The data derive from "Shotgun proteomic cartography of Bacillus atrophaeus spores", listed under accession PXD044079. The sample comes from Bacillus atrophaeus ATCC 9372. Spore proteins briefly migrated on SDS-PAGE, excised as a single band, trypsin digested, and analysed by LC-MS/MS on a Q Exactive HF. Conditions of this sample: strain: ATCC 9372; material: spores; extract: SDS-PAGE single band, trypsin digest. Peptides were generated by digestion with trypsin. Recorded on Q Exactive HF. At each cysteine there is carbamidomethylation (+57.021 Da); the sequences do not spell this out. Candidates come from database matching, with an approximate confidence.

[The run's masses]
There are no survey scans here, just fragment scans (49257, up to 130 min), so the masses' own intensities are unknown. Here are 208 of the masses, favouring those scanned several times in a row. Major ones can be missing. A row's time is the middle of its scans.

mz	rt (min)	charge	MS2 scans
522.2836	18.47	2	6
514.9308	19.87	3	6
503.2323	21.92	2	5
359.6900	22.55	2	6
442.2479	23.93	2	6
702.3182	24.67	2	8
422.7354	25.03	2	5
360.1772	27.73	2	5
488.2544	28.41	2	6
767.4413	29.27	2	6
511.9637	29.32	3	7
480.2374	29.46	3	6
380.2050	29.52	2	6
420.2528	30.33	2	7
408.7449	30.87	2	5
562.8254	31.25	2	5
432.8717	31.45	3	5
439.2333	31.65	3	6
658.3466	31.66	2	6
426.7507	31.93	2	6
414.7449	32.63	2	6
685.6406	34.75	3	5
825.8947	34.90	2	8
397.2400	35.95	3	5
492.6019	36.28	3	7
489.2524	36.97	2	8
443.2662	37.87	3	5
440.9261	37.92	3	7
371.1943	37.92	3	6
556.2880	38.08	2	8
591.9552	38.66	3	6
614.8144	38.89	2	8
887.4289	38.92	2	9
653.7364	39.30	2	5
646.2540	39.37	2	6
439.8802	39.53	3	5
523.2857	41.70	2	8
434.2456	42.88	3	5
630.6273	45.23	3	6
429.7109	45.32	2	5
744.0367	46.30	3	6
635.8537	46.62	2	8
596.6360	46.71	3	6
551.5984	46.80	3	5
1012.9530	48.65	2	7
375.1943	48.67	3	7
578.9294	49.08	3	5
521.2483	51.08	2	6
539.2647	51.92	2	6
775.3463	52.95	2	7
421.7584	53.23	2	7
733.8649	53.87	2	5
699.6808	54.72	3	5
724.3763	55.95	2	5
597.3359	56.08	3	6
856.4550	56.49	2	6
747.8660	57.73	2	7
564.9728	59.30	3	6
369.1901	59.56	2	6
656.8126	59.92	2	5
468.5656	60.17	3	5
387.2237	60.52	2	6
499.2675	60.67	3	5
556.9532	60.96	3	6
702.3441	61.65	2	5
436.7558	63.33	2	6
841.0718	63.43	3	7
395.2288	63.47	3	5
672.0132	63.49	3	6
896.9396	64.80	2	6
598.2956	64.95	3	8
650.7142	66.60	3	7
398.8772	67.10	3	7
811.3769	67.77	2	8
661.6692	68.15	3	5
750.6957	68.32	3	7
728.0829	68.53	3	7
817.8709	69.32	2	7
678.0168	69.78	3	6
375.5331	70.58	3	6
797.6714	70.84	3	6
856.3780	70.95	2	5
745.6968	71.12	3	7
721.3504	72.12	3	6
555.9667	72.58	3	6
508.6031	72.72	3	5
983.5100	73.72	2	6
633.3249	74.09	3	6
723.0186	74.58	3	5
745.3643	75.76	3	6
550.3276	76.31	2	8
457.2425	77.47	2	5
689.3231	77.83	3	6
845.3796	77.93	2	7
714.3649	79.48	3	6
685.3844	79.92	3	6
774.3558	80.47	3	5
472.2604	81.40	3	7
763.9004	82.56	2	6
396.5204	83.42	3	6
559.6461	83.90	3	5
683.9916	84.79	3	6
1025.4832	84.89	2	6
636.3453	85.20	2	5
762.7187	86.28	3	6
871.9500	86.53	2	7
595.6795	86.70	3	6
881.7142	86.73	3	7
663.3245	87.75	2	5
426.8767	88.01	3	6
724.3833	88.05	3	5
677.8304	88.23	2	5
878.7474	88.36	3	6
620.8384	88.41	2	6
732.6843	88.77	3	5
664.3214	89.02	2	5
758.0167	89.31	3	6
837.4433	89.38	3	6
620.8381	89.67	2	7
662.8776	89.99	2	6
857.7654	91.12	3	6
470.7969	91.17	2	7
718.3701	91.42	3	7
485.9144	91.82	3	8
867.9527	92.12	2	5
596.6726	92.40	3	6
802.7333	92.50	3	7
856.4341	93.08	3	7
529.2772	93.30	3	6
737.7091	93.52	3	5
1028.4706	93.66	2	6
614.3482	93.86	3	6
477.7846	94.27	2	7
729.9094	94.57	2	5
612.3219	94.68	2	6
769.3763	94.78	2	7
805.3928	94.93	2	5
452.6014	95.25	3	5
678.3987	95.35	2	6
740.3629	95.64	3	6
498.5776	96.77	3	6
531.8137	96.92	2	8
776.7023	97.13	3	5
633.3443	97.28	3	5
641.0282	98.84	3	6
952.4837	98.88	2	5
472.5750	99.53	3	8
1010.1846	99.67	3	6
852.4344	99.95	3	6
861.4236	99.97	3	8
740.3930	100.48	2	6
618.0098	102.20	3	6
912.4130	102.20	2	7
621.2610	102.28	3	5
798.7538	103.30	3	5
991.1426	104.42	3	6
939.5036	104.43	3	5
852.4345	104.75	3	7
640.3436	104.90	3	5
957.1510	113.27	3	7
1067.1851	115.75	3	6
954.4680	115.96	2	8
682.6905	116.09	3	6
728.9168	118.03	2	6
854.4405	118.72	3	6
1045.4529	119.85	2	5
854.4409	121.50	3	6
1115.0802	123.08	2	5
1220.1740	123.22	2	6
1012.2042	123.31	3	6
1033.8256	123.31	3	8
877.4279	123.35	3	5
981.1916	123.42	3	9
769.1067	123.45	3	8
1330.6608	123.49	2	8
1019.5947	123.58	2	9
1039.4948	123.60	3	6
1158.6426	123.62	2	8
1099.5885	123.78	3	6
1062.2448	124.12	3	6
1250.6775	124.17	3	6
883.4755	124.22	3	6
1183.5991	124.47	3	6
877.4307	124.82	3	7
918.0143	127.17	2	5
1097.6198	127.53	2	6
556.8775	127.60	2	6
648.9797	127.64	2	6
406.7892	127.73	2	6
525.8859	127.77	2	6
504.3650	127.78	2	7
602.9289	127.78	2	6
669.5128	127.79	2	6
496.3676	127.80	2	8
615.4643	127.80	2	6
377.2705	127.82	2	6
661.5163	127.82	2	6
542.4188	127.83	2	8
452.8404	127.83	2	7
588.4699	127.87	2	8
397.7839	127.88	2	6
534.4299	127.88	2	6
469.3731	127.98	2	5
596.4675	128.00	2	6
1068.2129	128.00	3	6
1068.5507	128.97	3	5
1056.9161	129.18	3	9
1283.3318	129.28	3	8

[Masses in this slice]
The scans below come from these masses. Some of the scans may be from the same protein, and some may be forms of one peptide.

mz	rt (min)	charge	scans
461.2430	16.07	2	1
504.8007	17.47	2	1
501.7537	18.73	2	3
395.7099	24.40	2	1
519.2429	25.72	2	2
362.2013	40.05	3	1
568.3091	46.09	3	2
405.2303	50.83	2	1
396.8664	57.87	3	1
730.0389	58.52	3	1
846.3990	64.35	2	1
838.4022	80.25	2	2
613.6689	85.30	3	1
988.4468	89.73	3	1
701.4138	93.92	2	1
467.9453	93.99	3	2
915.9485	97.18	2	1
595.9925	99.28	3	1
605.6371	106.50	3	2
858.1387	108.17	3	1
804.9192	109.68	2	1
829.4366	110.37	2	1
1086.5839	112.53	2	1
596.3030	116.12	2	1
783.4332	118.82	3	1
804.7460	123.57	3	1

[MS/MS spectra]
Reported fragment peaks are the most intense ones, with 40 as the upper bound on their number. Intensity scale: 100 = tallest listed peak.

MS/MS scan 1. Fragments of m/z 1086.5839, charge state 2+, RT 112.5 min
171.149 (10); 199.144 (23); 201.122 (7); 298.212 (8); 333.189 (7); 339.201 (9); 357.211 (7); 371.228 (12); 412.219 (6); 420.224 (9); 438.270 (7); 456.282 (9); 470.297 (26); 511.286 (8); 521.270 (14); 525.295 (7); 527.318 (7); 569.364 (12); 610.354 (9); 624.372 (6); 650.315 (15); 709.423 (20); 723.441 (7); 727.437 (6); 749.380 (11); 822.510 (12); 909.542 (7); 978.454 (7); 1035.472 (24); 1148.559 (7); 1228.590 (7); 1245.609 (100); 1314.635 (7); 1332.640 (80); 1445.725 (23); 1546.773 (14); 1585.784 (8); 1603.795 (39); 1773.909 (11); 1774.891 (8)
Proposed peptides: {"VVVTGLGTLSPLGNDVETSWK": "99%"}
Fragment assignments: y11 1245.609 | y12 1332.640 | y15 1603.795 | y9 1035.472 | b2 199.144 | y13 1445.725 | b8-H2O 709.423 | y5 650.315 | y4 521.270 | y14 1546.773 | b9-H2O 822.510 | b6 569.364 | internal VTGL 371.228 | y6 749.380 | y17 1773.909 | a2 171.149 | b5 456.282 | y3 420.224 | b3 298.212 | y15-H2O 1585.784 | internal VT 201.122 | b5-H2O 438.270 | y10 1148.559 | internal VVTG 357.211 | b10-H2O 909.542 | y11-NH3 1228.590 | y8 978.454 | y2 333.189 | y12-H2O 1314.635 | b8 727.437

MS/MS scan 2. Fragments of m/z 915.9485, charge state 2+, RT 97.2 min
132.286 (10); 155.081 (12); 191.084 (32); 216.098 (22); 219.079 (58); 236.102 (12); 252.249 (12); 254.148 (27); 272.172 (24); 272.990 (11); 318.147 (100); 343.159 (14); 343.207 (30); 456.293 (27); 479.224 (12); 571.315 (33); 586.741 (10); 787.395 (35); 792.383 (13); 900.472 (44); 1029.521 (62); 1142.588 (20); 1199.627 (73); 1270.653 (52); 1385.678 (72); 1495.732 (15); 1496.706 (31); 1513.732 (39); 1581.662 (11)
Proposed peptides: {"M[Oxidation]AVQDAGLEITDDIAPR": "99%"}
Fragment assignments: b3 318.147 | y11 1199.627 | y13 1385.678 | y9 1029.521 | b2 219.079 | y12 1270.653 | y8 900.472 | y14 1513.732 | y7 787.395 | y5 571.315 | a2 191.084 | y14-NH3 1496.706 | y3 343.207 | y4 456.293 | b3-CH4SO 254.148 | y2 272.172 | y10 1142.588 | y14-H2O 1495.732 | internal VQD 343.159 | b2-CH4SO 155.081

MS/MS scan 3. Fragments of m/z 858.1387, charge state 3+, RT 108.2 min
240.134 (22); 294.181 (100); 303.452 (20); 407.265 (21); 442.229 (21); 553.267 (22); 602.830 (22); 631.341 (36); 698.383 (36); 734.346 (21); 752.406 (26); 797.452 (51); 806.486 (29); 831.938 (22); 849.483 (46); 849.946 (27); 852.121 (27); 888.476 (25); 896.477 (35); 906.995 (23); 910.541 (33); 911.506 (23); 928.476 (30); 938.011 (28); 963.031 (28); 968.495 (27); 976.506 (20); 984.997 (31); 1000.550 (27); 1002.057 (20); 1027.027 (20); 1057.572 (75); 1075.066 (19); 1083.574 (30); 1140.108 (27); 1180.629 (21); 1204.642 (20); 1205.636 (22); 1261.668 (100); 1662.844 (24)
Proposed peptides: {"KQDLNVVLSNSLGFGGHNATLIFK": "99%"}
Fragment assignments: y2 294.181 | y12 1261.668 | y10 1057.572 | b7 797.452 | y12(2+) 631.341 | b6 698.383 | b8 910.541 | b21(2+) 1083.574 | y7 806.486 | y18(2+) 938.011 | b22(2+) 1140.108 | y9 1000.550 | precursor-H2O(3+) 852.121 | y17(2+) 888.476 | y16 1662.844 | y11(2+) 602.830 | y16(2+) 831.938 | y11+i 1205.636 | b2-NH3 240.134 | b11-H2O 1180.629 | y3 407.265 | internal DLNV 442.229 | b19(2+) 976.506 | b20(2+) 1027.027 | y11 1204.642 | b21-NH3(2+) 1075.066

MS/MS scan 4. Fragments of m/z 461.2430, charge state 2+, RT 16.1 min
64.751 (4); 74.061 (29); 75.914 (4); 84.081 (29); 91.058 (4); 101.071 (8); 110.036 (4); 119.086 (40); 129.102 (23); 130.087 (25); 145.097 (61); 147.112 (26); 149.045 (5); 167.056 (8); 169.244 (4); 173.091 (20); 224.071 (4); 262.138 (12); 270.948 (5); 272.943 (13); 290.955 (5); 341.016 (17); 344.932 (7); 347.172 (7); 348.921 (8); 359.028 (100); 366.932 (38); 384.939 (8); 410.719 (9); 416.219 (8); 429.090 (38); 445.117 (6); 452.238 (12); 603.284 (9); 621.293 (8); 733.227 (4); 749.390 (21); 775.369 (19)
Proposed peptides: {"TASRPFDK": "99%"}
Fragment assignments: a2 145.097 | a1 74.061 | imm K-NH3 84.081 | y1 147.112 | y1-NH3 130.087 | y1-H2O 129.102 | y6 749.390 | b2 173.091 | b7 775.369 | precursor-H2O(2+) 452.238 | y2 262.138 | y7(2+) 410.719 | b4 416.219

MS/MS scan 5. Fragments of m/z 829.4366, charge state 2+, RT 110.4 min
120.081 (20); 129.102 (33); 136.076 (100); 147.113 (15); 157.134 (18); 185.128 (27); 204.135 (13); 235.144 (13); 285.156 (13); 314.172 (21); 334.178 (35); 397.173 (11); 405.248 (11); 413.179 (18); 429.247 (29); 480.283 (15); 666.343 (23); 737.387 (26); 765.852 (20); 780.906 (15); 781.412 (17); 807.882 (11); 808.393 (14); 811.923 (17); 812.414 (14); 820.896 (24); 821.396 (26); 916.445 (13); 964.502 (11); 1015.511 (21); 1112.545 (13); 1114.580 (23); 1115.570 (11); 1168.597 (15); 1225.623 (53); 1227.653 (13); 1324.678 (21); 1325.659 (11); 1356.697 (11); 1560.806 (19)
Proposed peptides: {"IGYVGGFNIAGEYLGK": "99%"}
Fragment assignments: imm Y 136.076 | y12 1225.623 | b3 334.178 | y1-H2O 129.102 | internal IA 185.128 | y7 737.387 | y6 666.343 | y13 1324.678 | imm F 120.081 | internal IA-CO 157.134 | y11 1168.597 | y1 147.113 | y4 480.283 | b8 808.393 | y2 204.135 | y9 964.502

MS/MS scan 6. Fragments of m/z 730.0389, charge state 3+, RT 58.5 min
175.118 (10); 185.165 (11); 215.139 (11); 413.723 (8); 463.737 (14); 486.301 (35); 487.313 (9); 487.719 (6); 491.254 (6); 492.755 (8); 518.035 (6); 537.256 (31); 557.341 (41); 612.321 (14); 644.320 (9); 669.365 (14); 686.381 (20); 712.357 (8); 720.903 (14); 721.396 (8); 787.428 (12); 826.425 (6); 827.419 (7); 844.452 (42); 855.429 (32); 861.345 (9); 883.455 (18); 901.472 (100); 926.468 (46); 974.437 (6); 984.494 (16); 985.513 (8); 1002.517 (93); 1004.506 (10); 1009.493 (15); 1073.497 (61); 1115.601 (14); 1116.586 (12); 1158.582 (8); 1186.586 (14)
Proposed peptides: {"VIQRGDADAM[Oxidation]ITGGTEAPLTR": "99%"}
Fragment assignments: y9 901.472 | y10 1002.517 | b10 1073.497 | b9 926.468 | y8 844.452 | y5 557.341 | y4 486.301 | b8 855.429 | b10(2+) 537.256 | y6 686.381 | y9-H2O 883.455 | b6 669.365 | y11 1115.601 | b9(2+) 463.737 | b11 1186.586 | y7 787.428 | a2 185.165 | internal IT 215.139 | y1 175.118 | b12(2+) 644.320 | y10-H2O(2+) 492.755 | y8-H2O(2+) 413.723 | y8-NH3 827.419

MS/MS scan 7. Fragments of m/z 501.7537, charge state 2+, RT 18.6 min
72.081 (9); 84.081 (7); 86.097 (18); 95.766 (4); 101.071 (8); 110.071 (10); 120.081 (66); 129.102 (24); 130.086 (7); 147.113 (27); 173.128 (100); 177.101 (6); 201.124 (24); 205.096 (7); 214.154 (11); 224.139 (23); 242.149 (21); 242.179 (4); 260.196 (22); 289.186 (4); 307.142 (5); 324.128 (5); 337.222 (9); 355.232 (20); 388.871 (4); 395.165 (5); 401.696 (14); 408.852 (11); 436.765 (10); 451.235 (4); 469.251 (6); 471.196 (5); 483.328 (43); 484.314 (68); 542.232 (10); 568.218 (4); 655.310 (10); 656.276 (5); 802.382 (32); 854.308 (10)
Proposed peptides: {"TVFGEHANK": "99%"}
Fragment assignments: a2 173.128 | imm F 120.081 | y7 802.382 | y1 147.113 | y1-H2O 129.102 | b2 201.124 | y7(2+) 401.696 | y6 655.310 | imm H 110.071 | imm V 72.081 | internal FG 205.096 | imm K-NH3 84.081 | y1-NH3 130.086 | y4 469.251 | internal FG-CO 177.101 | internal FGEH 471.196 | internal GEHA 395.165 | internal GEH 324.128 | y8(2+) 451.235

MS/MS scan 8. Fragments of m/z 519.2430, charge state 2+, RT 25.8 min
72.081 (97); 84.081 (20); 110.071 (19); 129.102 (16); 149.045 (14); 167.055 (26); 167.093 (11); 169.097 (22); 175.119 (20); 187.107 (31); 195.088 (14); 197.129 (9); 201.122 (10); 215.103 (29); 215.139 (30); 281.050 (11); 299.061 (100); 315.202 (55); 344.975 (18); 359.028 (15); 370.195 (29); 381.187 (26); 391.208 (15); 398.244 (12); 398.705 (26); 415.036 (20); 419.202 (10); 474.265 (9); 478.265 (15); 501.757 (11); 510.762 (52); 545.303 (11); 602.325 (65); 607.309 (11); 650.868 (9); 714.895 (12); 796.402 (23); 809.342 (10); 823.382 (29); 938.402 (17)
Proposed peptides: {"VDSEEYPAK": "99%"}
Fragment assignments: imm V 72.081 | y3 315.202 | a2 187.107 | b2 215.103 | y7 823.382 | imm K-NH3 84.081 | y8 938.402 | y1-H2O 129.102 | y4 478.265 | y5 607.309 | y2-NH3 201.122
Probable second peptide in the scan: EIGHGALGER (2+), giving y1 175.119 | y4 474.265 | y5 545.303 | y6 602.325 | y8 796.402

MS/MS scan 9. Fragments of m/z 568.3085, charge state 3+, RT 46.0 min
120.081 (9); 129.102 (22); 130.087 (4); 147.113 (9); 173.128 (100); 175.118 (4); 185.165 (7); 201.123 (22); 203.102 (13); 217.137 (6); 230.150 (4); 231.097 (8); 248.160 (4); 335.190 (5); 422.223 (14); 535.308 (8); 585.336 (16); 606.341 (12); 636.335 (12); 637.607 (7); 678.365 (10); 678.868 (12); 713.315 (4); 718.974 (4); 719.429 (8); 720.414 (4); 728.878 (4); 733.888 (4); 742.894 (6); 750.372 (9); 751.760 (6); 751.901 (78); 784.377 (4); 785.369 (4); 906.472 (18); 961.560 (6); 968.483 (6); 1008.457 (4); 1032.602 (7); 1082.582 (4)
Relative to scan 7, the neutral mass is about 700.41 Da heavier. Recurring here: that scan's b2 and y1. Shifted by that mass, divided by the ion's charge: scan 7's y7(2+) to 751.901 (y14(2+) here).
Proposed peptides: {"TVFGEHANKLAISSTK": "99%"}
Fragment assignments: a2 173.128 | y14(2+) 751.901 | b2 201.123 | y1-H2O 129.102 | y11(2+) 585.336 | y4 422.223 | y4-NH3(2+) 203.102 | y6 606.341 | y13(2+)+i 678.868 | y13(2+) 678.365 | imm F 120.081 | y1 147.113 | y7 719.429 | y5 535.308 | y10 1032.602 | y14-H2O(2+) 742.894 | y9 961.560 | y3 335.190 | y1-NH3 130.087 | y2-H2O 230.150 | y2 248.160

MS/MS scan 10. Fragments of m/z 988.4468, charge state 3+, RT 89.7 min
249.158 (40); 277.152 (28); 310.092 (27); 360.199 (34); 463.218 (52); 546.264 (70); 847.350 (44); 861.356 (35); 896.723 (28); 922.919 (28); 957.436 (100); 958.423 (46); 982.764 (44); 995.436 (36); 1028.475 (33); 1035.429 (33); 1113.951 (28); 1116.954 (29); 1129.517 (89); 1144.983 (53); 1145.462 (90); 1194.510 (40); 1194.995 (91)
Proposed peptides: {"IYGEIVGYGSTGDAYHITAPAQDGEGGAR and a potassium ion in place of a proton (+37.956 Da), position not fixed by the fragments": "40%"}
Fragment assignments: y10 957.436 | y12 1129.517 | y6 546.264 | y23(2+) 1144.983 | b4 463.218 | precursor-NH3(3+) 982.764 | a2 249.158 | y24(2+) 1194.510 | b16(2+) 861.356 | y4 360.199 | y11 1028.475 | b2 277.152

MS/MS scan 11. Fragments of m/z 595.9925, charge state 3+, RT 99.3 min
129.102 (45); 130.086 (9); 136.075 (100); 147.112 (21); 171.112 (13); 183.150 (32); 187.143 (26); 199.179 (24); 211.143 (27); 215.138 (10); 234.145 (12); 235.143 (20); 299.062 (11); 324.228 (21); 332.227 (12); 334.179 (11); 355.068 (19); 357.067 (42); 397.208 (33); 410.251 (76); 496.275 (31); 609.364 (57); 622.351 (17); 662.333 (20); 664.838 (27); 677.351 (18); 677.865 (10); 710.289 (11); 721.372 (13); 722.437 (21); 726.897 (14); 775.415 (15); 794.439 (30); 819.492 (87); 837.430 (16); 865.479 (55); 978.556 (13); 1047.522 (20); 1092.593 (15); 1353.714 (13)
Against scan 5, this peptide measures about 128.10 Da heavier. Recurring here: scan 5's b3 and y1. Moved by the same mass: scan 5's y2 to 332.227 (y3 here), y6 to 794.439 (y7 here), y7 to 865.479 (y8 here), y9 to 1092.593 (y10 here), y12 to 1353.714 (y13 here).
Proposed peptides: {"IGYVGGFNIAGEYLGKK": "99%"}
Fragment assignments: imm Y 136.075 | y8 865.479 | y1-H2O 129.102 | y7 794.439 | y1 147.112 | y13(2+) 677.351 | y10 1092.593 | y14(2+) 726.897 | b2 171.112 | y9 978.556 | y13 1353.714 | y3 332.227 | b3 334.179 | y1-NH3 130.086

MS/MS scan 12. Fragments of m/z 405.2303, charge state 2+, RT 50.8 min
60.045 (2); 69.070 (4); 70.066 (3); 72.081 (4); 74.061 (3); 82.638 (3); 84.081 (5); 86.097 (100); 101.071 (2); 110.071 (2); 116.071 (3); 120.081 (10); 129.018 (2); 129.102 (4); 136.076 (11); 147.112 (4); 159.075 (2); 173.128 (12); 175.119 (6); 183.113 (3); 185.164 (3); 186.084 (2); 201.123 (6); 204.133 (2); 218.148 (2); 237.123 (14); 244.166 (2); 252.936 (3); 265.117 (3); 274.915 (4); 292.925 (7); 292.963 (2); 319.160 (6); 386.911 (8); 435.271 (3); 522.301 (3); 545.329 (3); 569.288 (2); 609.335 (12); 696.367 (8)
Proposed peptides: {"ISSSFIR": "99%"}
Fragment assignments: imm L/I 86.097 | a2 173.128 | y5 609.335 | imm F 120.081 | y6 696.367 | b2 201.123 | y1 175.119 | y4 522.301 | b2-H2O 183.113 | y3 435.271 | imm S 60.045

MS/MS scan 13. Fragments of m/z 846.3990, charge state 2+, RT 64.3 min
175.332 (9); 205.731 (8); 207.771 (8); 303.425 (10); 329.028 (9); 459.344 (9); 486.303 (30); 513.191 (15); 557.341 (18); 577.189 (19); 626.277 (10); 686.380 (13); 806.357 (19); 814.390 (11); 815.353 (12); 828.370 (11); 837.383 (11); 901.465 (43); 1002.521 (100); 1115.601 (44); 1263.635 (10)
Against scan 6, this peptide measures about 496.31 Da lighter. The peaks in common include scan 6's y4, y5, y6, y9, y10 and y11. Shifted by that mass: that scan's b10 to 577.189 (b6 here).
Proposed peptides: {"GDADAM[Oxidation]ITGGTEAPLTR": "90%"}
Fragment assignments: y10 1002.521 | y11 1115.601 | y9 901.465 | y4 486.303 | b6 577.189 | y5 557.341 | b6-CH4SO 513.191 | y6 686.380 | precursor-H2O(2+) 837.383 | b7-CH4SO 626.277

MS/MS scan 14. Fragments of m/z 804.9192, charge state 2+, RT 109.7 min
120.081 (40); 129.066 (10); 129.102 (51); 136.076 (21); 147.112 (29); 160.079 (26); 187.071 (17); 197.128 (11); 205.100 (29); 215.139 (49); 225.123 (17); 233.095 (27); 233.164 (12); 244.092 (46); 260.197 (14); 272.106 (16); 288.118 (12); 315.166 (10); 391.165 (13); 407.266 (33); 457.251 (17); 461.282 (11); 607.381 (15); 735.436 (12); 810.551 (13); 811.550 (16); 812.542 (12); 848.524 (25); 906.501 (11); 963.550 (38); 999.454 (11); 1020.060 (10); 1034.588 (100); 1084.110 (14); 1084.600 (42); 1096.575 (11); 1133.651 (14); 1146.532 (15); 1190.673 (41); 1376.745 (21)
Proposed peptides: {"MTGEGVADLQTVFLK": "99%"}
Fragment assignments: y9 1034.588 | y1-H2O 129.102 | internal GEG 244.092 | y11 1190.673 | imm F 120.081 | y8 963.550 | y3 407.266 | y1 147.112 | a2 205.100 | b2 233.095 | y7 848.524 | y13 1376.745 | internal GE 187.071 | b3-H2O 272.106 | y5 607.381 | y2 260.197 | y10 1133.651 | y6 735.436 | internal TGE 288.118

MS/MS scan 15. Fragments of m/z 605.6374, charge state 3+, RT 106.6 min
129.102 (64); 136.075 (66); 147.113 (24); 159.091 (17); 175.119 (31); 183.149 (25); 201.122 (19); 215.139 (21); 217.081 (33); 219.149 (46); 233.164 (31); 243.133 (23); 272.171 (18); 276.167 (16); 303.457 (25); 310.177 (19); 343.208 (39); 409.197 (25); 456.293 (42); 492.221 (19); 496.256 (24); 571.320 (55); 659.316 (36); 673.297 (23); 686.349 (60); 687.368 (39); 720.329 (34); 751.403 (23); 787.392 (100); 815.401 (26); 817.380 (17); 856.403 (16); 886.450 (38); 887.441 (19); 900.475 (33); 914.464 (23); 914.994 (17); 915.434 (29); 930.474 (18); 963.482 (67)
Relative to scan 2, the neutral mass is about 15.99 Da lighter. The peaks in common include that scan's y2, y3, y4, y5, y7 and y8.
Proposed peptides: {"MAVQDAGLEITDDIAPR": "99%"}
Fragment assignments: y7 787.392 | y6 686.349 | y5 571.320 | y4 456.293 | y3 343.208 | y8 900.475 | y1 175.119 | b7 673.297 | y2 272.171

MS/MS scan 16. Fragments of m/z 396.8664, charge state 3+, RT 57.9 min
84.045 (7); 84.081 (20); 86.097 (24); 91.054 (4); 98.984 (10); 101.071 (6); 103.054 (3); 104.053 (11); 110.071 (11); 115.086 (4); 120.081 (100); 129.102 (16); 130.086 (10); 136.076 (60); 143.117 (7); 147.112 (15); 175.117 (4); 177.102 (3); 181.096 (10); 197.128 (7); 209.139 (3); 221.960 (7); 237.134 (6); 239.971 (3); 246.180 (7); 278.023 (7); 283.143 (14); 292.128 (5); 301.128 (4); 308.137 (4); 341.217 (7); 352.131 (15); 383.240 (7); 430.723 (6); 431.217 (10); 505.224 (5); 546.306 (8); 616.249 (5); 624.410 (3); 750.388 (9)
Proposed peptides: {"FYQGFYHVK": "99%"}
Fragment assignments: imm F 120.081 | imm Y 136.076 | imm K-NH3 84.081 | y1-H2O 129.102 | y1 147.112 | a2 283.143 | imm H 110.071 | y1-NH3 130.086 | y7-NH3(2+) 431.217 | y6 750.388 | y4 546.306 | y3 383.240 | y2 246.180 | imm Q-NH3 84.045 | internal HV 237.134 | imm Q 101.071 | internal YQ 292.128 | internal YH 301.128 | internal HV-CO 209.139

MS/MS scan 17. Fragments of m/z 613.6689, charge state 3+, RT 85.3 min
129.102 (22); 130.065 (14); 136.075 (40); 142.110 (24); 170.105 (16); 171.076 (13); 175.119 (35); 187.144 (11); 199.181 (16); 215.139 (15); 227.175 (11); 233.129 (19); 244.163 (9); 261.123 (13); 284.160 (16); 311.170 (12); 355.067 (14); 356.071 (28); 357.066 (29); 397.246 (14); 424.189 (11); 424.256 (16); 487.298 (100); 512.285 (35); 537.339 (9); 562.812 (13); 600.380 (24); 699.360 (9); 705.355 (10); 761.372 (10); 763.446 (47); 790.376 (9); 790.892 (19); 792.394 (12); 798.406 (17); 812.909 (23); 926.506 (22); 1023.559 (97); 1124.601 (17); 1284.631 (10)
Proposed peptides: {"QSIIICTPYYIPSKR": "99%"}
Fragment assignments: y4 487.298 | y8 1023.559 | y6 763.446 | imm Y 136.075 | y1 175.119 | y8(2+) 512.285 | y5 600.380 | y7 926.506 | internal PY-CO 233.129 | b7-H2O 798.406 | y9 1124.601 | b4-H2O 424.256 | internal II-CO 199.181 | internal PY 261.123 | y9(2+) 562.812 | b3-H2O 311.170 | internal II 227.175 | y10 1284.631 | b5-H2O 537.339 | y11(2+) 699.360

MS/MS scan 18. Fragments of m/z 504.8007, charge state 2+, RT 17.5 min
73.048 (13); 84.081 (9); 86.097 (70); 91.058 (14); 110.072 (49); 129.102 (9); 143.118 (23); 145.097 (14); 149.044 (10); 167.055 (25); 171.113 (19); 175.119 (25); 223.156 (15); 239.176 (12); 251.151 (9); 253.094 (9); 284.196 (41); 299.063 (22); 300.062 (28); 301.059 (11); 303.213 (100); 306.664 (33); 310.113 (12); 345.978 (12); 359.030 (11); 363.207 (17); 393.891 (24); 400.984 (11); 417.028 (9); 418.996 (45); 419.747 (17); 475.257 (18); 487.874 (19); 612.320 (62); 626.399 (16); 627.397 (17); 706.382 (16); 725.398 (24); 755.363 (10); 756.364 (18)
Proposed peptides: {"GIIIHGDKR": "99%"}
Fragment assignments: y2 303.213 | imm L/I 86.097 | y5 612.320 | imm H 110.072 | b3 284.196 | y5(2+) 306.664 | y1 175.119 | y6 725.398 | a2 143.118 | b2 171.113 | y4 475.257 | y6(2+) 363.207 | y7(2+) 419.747 | b7 706.382 | internal IH-CO 223.156 | internal HGD 310.113 | imm K-NH3 84.081 | internal IH 251.151

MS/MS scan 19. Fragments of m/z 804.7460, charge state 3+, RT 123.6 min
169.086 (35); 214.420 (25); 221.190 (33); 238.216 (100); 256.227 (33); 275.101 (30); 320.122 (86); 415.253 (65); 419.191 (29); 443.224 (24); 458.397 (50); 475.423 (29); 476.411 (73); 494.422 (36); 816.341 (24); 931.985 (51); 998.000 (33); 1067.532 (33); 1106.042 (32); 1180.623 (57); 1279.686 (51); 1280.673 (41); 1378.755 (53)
Proposed peptides: {"DGFVMGEGAGIVVLEELEHALAR": "90%"}
Fragment assignments: b3 320.122 | y10 1180.623 | y12 1378.755 | y11 1279.686 | y18(2+) 931.985 | y9 1067.532 | b4 419.191

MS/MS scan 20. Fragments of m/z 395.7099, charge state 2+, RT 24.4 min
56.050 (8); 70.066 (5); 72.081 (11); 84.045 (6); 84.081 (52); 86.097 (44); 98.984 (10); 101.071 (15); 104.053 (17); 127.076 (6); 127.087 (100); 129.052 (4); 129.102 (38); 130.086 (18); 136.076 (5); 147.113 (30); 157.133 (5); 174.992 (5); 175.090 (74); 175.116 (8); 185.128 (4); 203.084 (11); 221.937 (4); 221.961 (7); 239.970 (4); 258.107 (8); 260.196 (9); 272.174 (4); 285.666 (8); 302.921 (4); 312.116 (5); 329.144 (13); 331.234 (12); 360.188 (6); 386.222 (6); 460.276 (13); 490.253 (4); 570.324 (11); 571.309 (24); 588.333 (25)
Proposed peptides: {"AMQEAIK": "99%"}
Fragment assignments: a2 175.090 | imm K-NH3 84.081 | imm L/I 86.097 | y1-H2O 129.102 | y1 147.113 | y5 588.333 | y5-NH3 571.309 | y1-NH3 130.086 | imm M 104.053 | imm Q 101.071 | y4 460.276 | internal QEA 329.144 | y3 331.234 | y5-H2O 570.324 | b2 203.084 | y2 260.196 | y5-H2O(2+) 285.666 | internal QE 258.107 | imm E-H2O 84.045 | y6(2+) 360.188 | internal AI-CO 157.133 | internal AI 185.128

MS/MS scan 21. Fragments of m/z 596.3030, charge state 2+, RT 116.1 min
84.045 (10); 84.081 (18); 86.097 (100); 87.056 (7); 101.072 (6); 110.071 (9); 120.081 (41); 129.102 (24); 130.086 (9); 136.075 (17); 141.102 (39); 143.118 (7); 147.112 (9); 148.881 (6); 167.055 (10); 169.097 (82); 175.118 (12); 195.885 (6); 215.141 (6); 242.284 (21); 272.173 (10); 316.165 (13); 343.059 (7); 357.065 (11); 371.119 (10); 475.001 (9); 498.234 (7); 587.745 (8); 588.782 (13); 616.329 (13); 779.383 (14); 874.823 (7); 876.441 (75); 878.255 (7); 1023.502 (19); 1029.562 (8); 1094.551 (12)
Proposed peptides: {"PAFPYFFFR": "99%"}
Fragment assignments: b2 169.097 | y6 876.441 | imm F 120.081 | a2 141.102 | y7 1023.502 | imm Y 136.075 | y5 779.383 | b3 316.165 | y4 616.329 | y8 1094.551 | y1 175.118

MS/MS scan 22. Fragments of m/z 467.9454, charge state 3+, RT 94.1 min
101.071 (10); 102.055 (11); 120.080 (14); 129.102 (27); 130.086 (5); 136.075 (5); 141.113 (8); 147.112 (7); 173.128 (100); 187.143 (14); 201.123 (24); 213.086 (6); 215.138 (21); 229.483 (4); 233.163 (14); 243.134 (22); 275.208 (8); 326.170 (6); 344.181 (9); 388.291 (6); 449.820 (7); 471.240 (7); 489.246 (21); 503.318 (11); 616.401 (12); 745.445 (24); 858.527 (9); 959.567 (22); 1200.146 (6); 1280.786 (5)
Proposed peptides: {"TVLETIELDIKK": "99%"}
Fragment assignments: a2 173.128 | y1-H2O 129.102 | y6 745.445 | b2 201.123 | y8 959.567 | internal LE 243.134 | internal TI 215.138 | internal TI-CO 187.143 | y5 616.401 | y4 503.318 | imm E 102.055 | y7 858.527 | internal LET 344.181 | y2 275.208 | y1 147.112 | internal IELD 471.240 | y3 388.291 | internal LET-H2O 326.170 | y1-NH3 130.086

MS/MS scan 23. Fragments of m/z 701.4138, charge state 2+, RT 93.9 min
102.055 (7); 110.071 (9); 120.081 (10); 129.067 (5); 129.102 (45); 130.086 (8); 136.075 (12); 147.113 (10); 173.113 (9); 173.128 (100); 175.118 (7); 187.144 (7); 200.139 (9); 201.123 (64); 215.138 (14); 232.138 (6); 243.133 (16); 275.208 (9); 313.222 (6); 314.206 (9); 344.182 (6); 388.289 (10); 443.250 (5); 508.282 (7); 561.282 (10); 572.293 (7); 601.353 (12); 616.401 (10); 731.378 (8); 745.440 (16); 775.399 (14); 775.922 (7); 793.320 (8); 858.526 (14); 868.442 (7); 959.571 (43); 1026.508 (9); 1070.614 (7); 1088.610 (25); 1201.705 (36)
The same neutral mass as scan 22, in a different charge state and at about the same time. Recurring here: that scan's b2, y1, y2, y3, y5, y6, y7 and y8.
Proposed peptides: {"TVLETIELDIKK": "99%"}
Fragment assignments: a2 173.128 | b2 201.123 | y1-H2O 129.102 | y8 959.571 | y10 1201.705 | y9 1088.610 | y6 745.440 | internal LE 243.133 | y7 858.526 | internal TI 215.138 | y10(2+) 601.353 | y1 147.113 | y3 388.289 | y5 616.401 | b3 314.206 | y2 275.208 | y1-NH3 130.086 | y9-H2O 1070.614 | internal TI-CO 187.144 | imm E 102.055 | internal LET 344.182 | b4 443.250
Probable second peptide in the scan: IAKLEPEALLTGHGIPMTGR (3+), giving y1 175.118 | y2 232.138 | b3 313.222 | y5 561.282 | y8 868.442 | y10 1026.508

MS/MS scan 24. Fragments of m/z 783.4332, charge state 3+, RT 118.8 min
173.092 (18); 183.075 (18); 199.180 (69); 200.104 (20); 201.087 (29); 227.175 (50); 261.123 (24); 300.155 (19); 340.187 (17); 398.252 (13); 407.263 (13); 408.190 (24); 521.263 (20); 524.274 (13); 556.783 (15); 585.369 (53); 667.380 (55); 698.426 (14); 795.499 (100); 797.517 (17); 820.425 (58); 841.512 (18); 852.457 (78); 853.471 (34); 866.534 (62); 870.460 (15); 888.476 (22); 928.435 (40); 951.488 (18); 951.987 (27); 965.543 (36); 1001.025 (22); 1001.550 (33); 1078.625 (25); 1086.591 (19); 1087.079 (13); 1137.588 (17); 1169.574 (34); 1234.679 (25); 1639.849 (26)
Proposed peptides: {"TALQNGDVELAGVLLGQPYFIK via the M+2 peak": "90%"}
Fragment assignments: y7 852.457 | y5 667.380 | b9 928.435 | y8 965.543 | b12 1169.574 | y9 1078.625 | internal PYF 408.190 | b2 173.092 | y3 407.263

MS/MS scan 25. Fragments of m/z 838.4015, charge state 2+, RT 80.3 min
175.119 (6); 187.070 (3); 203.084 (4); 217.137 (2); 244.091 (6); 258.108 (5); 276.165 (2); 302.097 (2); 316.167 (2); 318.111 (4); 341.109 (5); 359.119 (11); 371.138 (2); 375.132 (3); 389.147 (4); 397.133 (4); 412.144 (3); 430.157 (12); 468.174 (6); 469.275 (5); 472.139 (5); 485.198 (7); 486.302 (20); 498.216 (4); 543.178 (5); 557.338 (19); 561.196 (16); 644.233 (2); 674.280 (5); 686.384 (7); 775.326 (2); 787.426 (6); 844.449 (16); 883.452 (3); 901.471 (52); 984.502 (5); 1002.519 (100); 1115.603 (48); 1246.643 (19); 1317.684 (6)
Relative to scan 13, the neutral mass is about 15.99 Da lighter. Shared peaks include that scan's y4, y5, y6, y9, y10 and y11. Moved by the same mass: scan 13's b6 to 561.196.
Proposed peptides: {"GDADAMITGGTEAPLTR": "99%"}
Fragment assignments: y10 1002.519 | y9 901.471 | y11 1115.603 | y4 486.302 | y5 557.338 | y12 1246.643 | y8 844.449 | b6 561.196 | b5 430.157 | b4 359.119 | y6 686.384 | y7 787.426 | y1 175.119 | b3 244.091 | y13 1317.684 | y10-H2O 984.502 | b7 674.280 | b4-H2O 341.109 | internal ADA 258.108 | y4-NH3 469.275 | internal ADAM 389.147 | internal AM 203.084 | internal DAM 318.111 | internal DA 187.070 | b5-H2O 412.144 | b8 775.326 | internal AMI 316.167 | y2 276.165 | internal DAD 302.097

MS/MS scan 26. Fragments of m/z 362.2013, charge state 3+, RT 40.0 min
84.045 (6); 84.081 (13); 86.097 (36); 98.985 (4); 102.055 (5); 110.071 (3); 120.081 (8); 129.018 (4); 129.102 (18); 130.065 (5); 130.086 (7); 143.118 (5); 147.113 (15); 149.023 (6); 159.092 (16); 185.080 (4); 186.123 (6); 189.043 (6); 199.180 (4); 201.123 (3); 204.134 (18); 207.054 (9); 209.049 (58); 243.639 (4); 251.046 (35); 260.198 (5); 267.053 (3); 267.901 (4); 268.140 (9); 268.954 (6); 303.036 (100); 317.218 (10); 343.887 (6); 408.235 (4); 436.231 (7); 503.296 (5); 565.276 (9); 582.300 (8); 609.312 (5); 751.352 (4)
Proposed peptides: {"QRPAEWLGK": "99%"}
Fragment assignments: imm L/I 86.097 | y1-H2O 129.102 | y2 204.134 | imm W 159.092 | y1 147.113 | imm K-NH3 84.081 | y3 317.218 | b2-NH3 268.140 | b5-NH3 565.276 | b5 582.300 | y1-NH3 130.086 | b4-NH3 436.231 | imm E-H2O 84.045 | y2-H2O 186.123 | imm E 102.055 | y4 503.296 | y4-NH3(2+) 243.639 | b6-NH3 751.352

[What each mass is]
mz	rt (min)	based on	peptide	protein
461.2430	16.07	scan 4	TASRPFDK	3-oxoacyl-[acyl-carrier-protein] synthase 2 (A0ABM5LV39)
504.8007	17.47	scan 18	GIIIHGDKR	Riboflavin biosynthesis protein (A0ABM5LWB9)
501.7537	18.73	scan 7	TVFGEHANK	3-oxoacyl-[acyl-carrier-protein] synthase 2 (A0ABM5LV39)
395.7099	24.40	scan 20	AMQEAIK	3-oxoacyl-[acyl-carrier-protein] synthase 2 (A0ABM5LV39)
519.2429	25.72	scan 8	VDSEEYPAK	3-oxoacyl-[acyl-carrier-protein] synthase 2 (A0ABM5LV39)
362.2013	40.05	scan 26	QRPAEWLGK	Cardiolipin synthase (A0ABM5M1Y3)
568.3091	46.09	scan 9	TVFGEHANKLAISSTK	3-oxoacyl-[acyl-carrier-protein] synthase 2 (A0ABM5LV39)
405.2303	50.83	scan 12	ISSSFIR	Riboflavin biosynthesis protein (A0ABM5LWB9)
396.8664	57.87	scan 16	FYQGFYHVK	Cardiolipin synthase (A0ABM5M1Y3)
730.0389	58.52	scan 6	VIQRGDADAM[Oxidation]ITGGTEAPLTR	3-oxoacyl-[acyl-carrier-protein] synthase 2 (A0ABM5LV39)
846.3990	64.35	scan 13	GDADAM[Oxidation]ITGGTEAPLTR	3-oxoacyl-[acyl-carrier-protein] synthase 2 (A0ABM5LV39)
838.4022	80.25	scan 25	GDADAMITGGTEAPLTR	3-oxoacyl-[acyl-carrier-protein] synthase 2 (A0ABM5LV39)
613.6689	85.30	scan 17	QSIIICTPYYIPSKR	Cardiolipin synthase (A0ABM5M1Y3)
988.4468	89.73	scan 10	IYGEIVGYGSTGDAYHITAPAQDGEGGAR + a potassium ion in place of a proton (+37.956 Da) (site open) (only a guess)	3-oxoacyl-[acyl-carrier-protein] synthase 2 (A0ABM5LV39), if the peptide is right
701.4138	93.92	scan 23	TVLETIELDIKK	Cardiolipin synthase (A0ABM5M1Y3)
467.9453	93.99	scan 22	TVLETIELDIKK	Cardiolipin synthase (A0ABM5M1Y3)
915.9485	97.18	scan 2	M[Oxidation]AVQDAGLEITDDIAPR	3-oxoacyl-[acyl-carrier-protein] synthase 2 (A0ABM5LV39)
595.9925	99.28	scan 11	IGYVGGFNIAGEYLGKK	Cardiolipin synthase (A0ABM5M1Y3)
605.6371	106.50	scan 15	MAVQDAGLEITDDIAPR	3-oxoacyl-[acyl-carrier-protein] synthase 2 (A0ABM5LV39)
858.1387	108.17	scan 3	KQDLNVVLSNSLGFGGHNATLIFK	3-oxoacyl-[acyl-carrier-protein] synthase 2 (A0ABM5LV39)
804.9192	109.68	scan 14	MTGEGVADLQTVFLK	Cardiolipin synthase (A0ABM5M1Y3)
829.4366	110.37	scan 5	IGYVGGFNIAGEYLGK	Cardiolipin synthase (A0ABM5M1Y3)
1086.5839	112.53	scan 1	VVVTGLGTLSPLGNDVETSWK	3-oxoacyl-[acyl-carrier-protein] synthase 2 (A0ABM5LV39)
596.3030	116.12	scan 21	PAFPYFFFR	Cardiolipin synthase (A0ABM5M1Y3)
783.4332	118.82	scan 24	TALQNGDVELAGVLLGQPYFIK via the M+2 peak	Riboflavin biosynthesis protein (A0ABM5LWB9)
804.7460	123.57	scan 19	DGFVMGEGAGIVVLEELEHALAR	3-oxoacyl-[acyl-carrier-protein] synthase 2 (A0ABM5LV39)

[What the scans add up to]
- Scans 1, 2, 3, 4, 6, 7, 8, 9, 13, 15, 19, 20 and 25: 11 peptides of 3-oxoacyl-[acyl-carrier-protein] synthase 2 (BATR1942_03300, A0ABM5LV39). These scans cover residues 6-26, 41-49, 84-100, 177-197, 217-224, 227-249, 282-288, 320-335 and 386-409 of its 412 residues. Scan 10 may belong here too.
- Scans 5, 11, 14, 16, 17, 21, 22, 23 and 26: 8 peptides of Cardiolipin synthase (BATR1942_16555, A0ABM5M1Y3). These scans cover residues 132-140, 156-172, 185-199, 248-262, 311-319, 358-369 and 385-393 of its 399 residues.
- Scans 12, 18 and 24: 3 peptides of Riboflavin biosynthesis protein (BATR1942_06140, A0ABM5LWB9). These scans cover residues 165-202 of its 318 residues.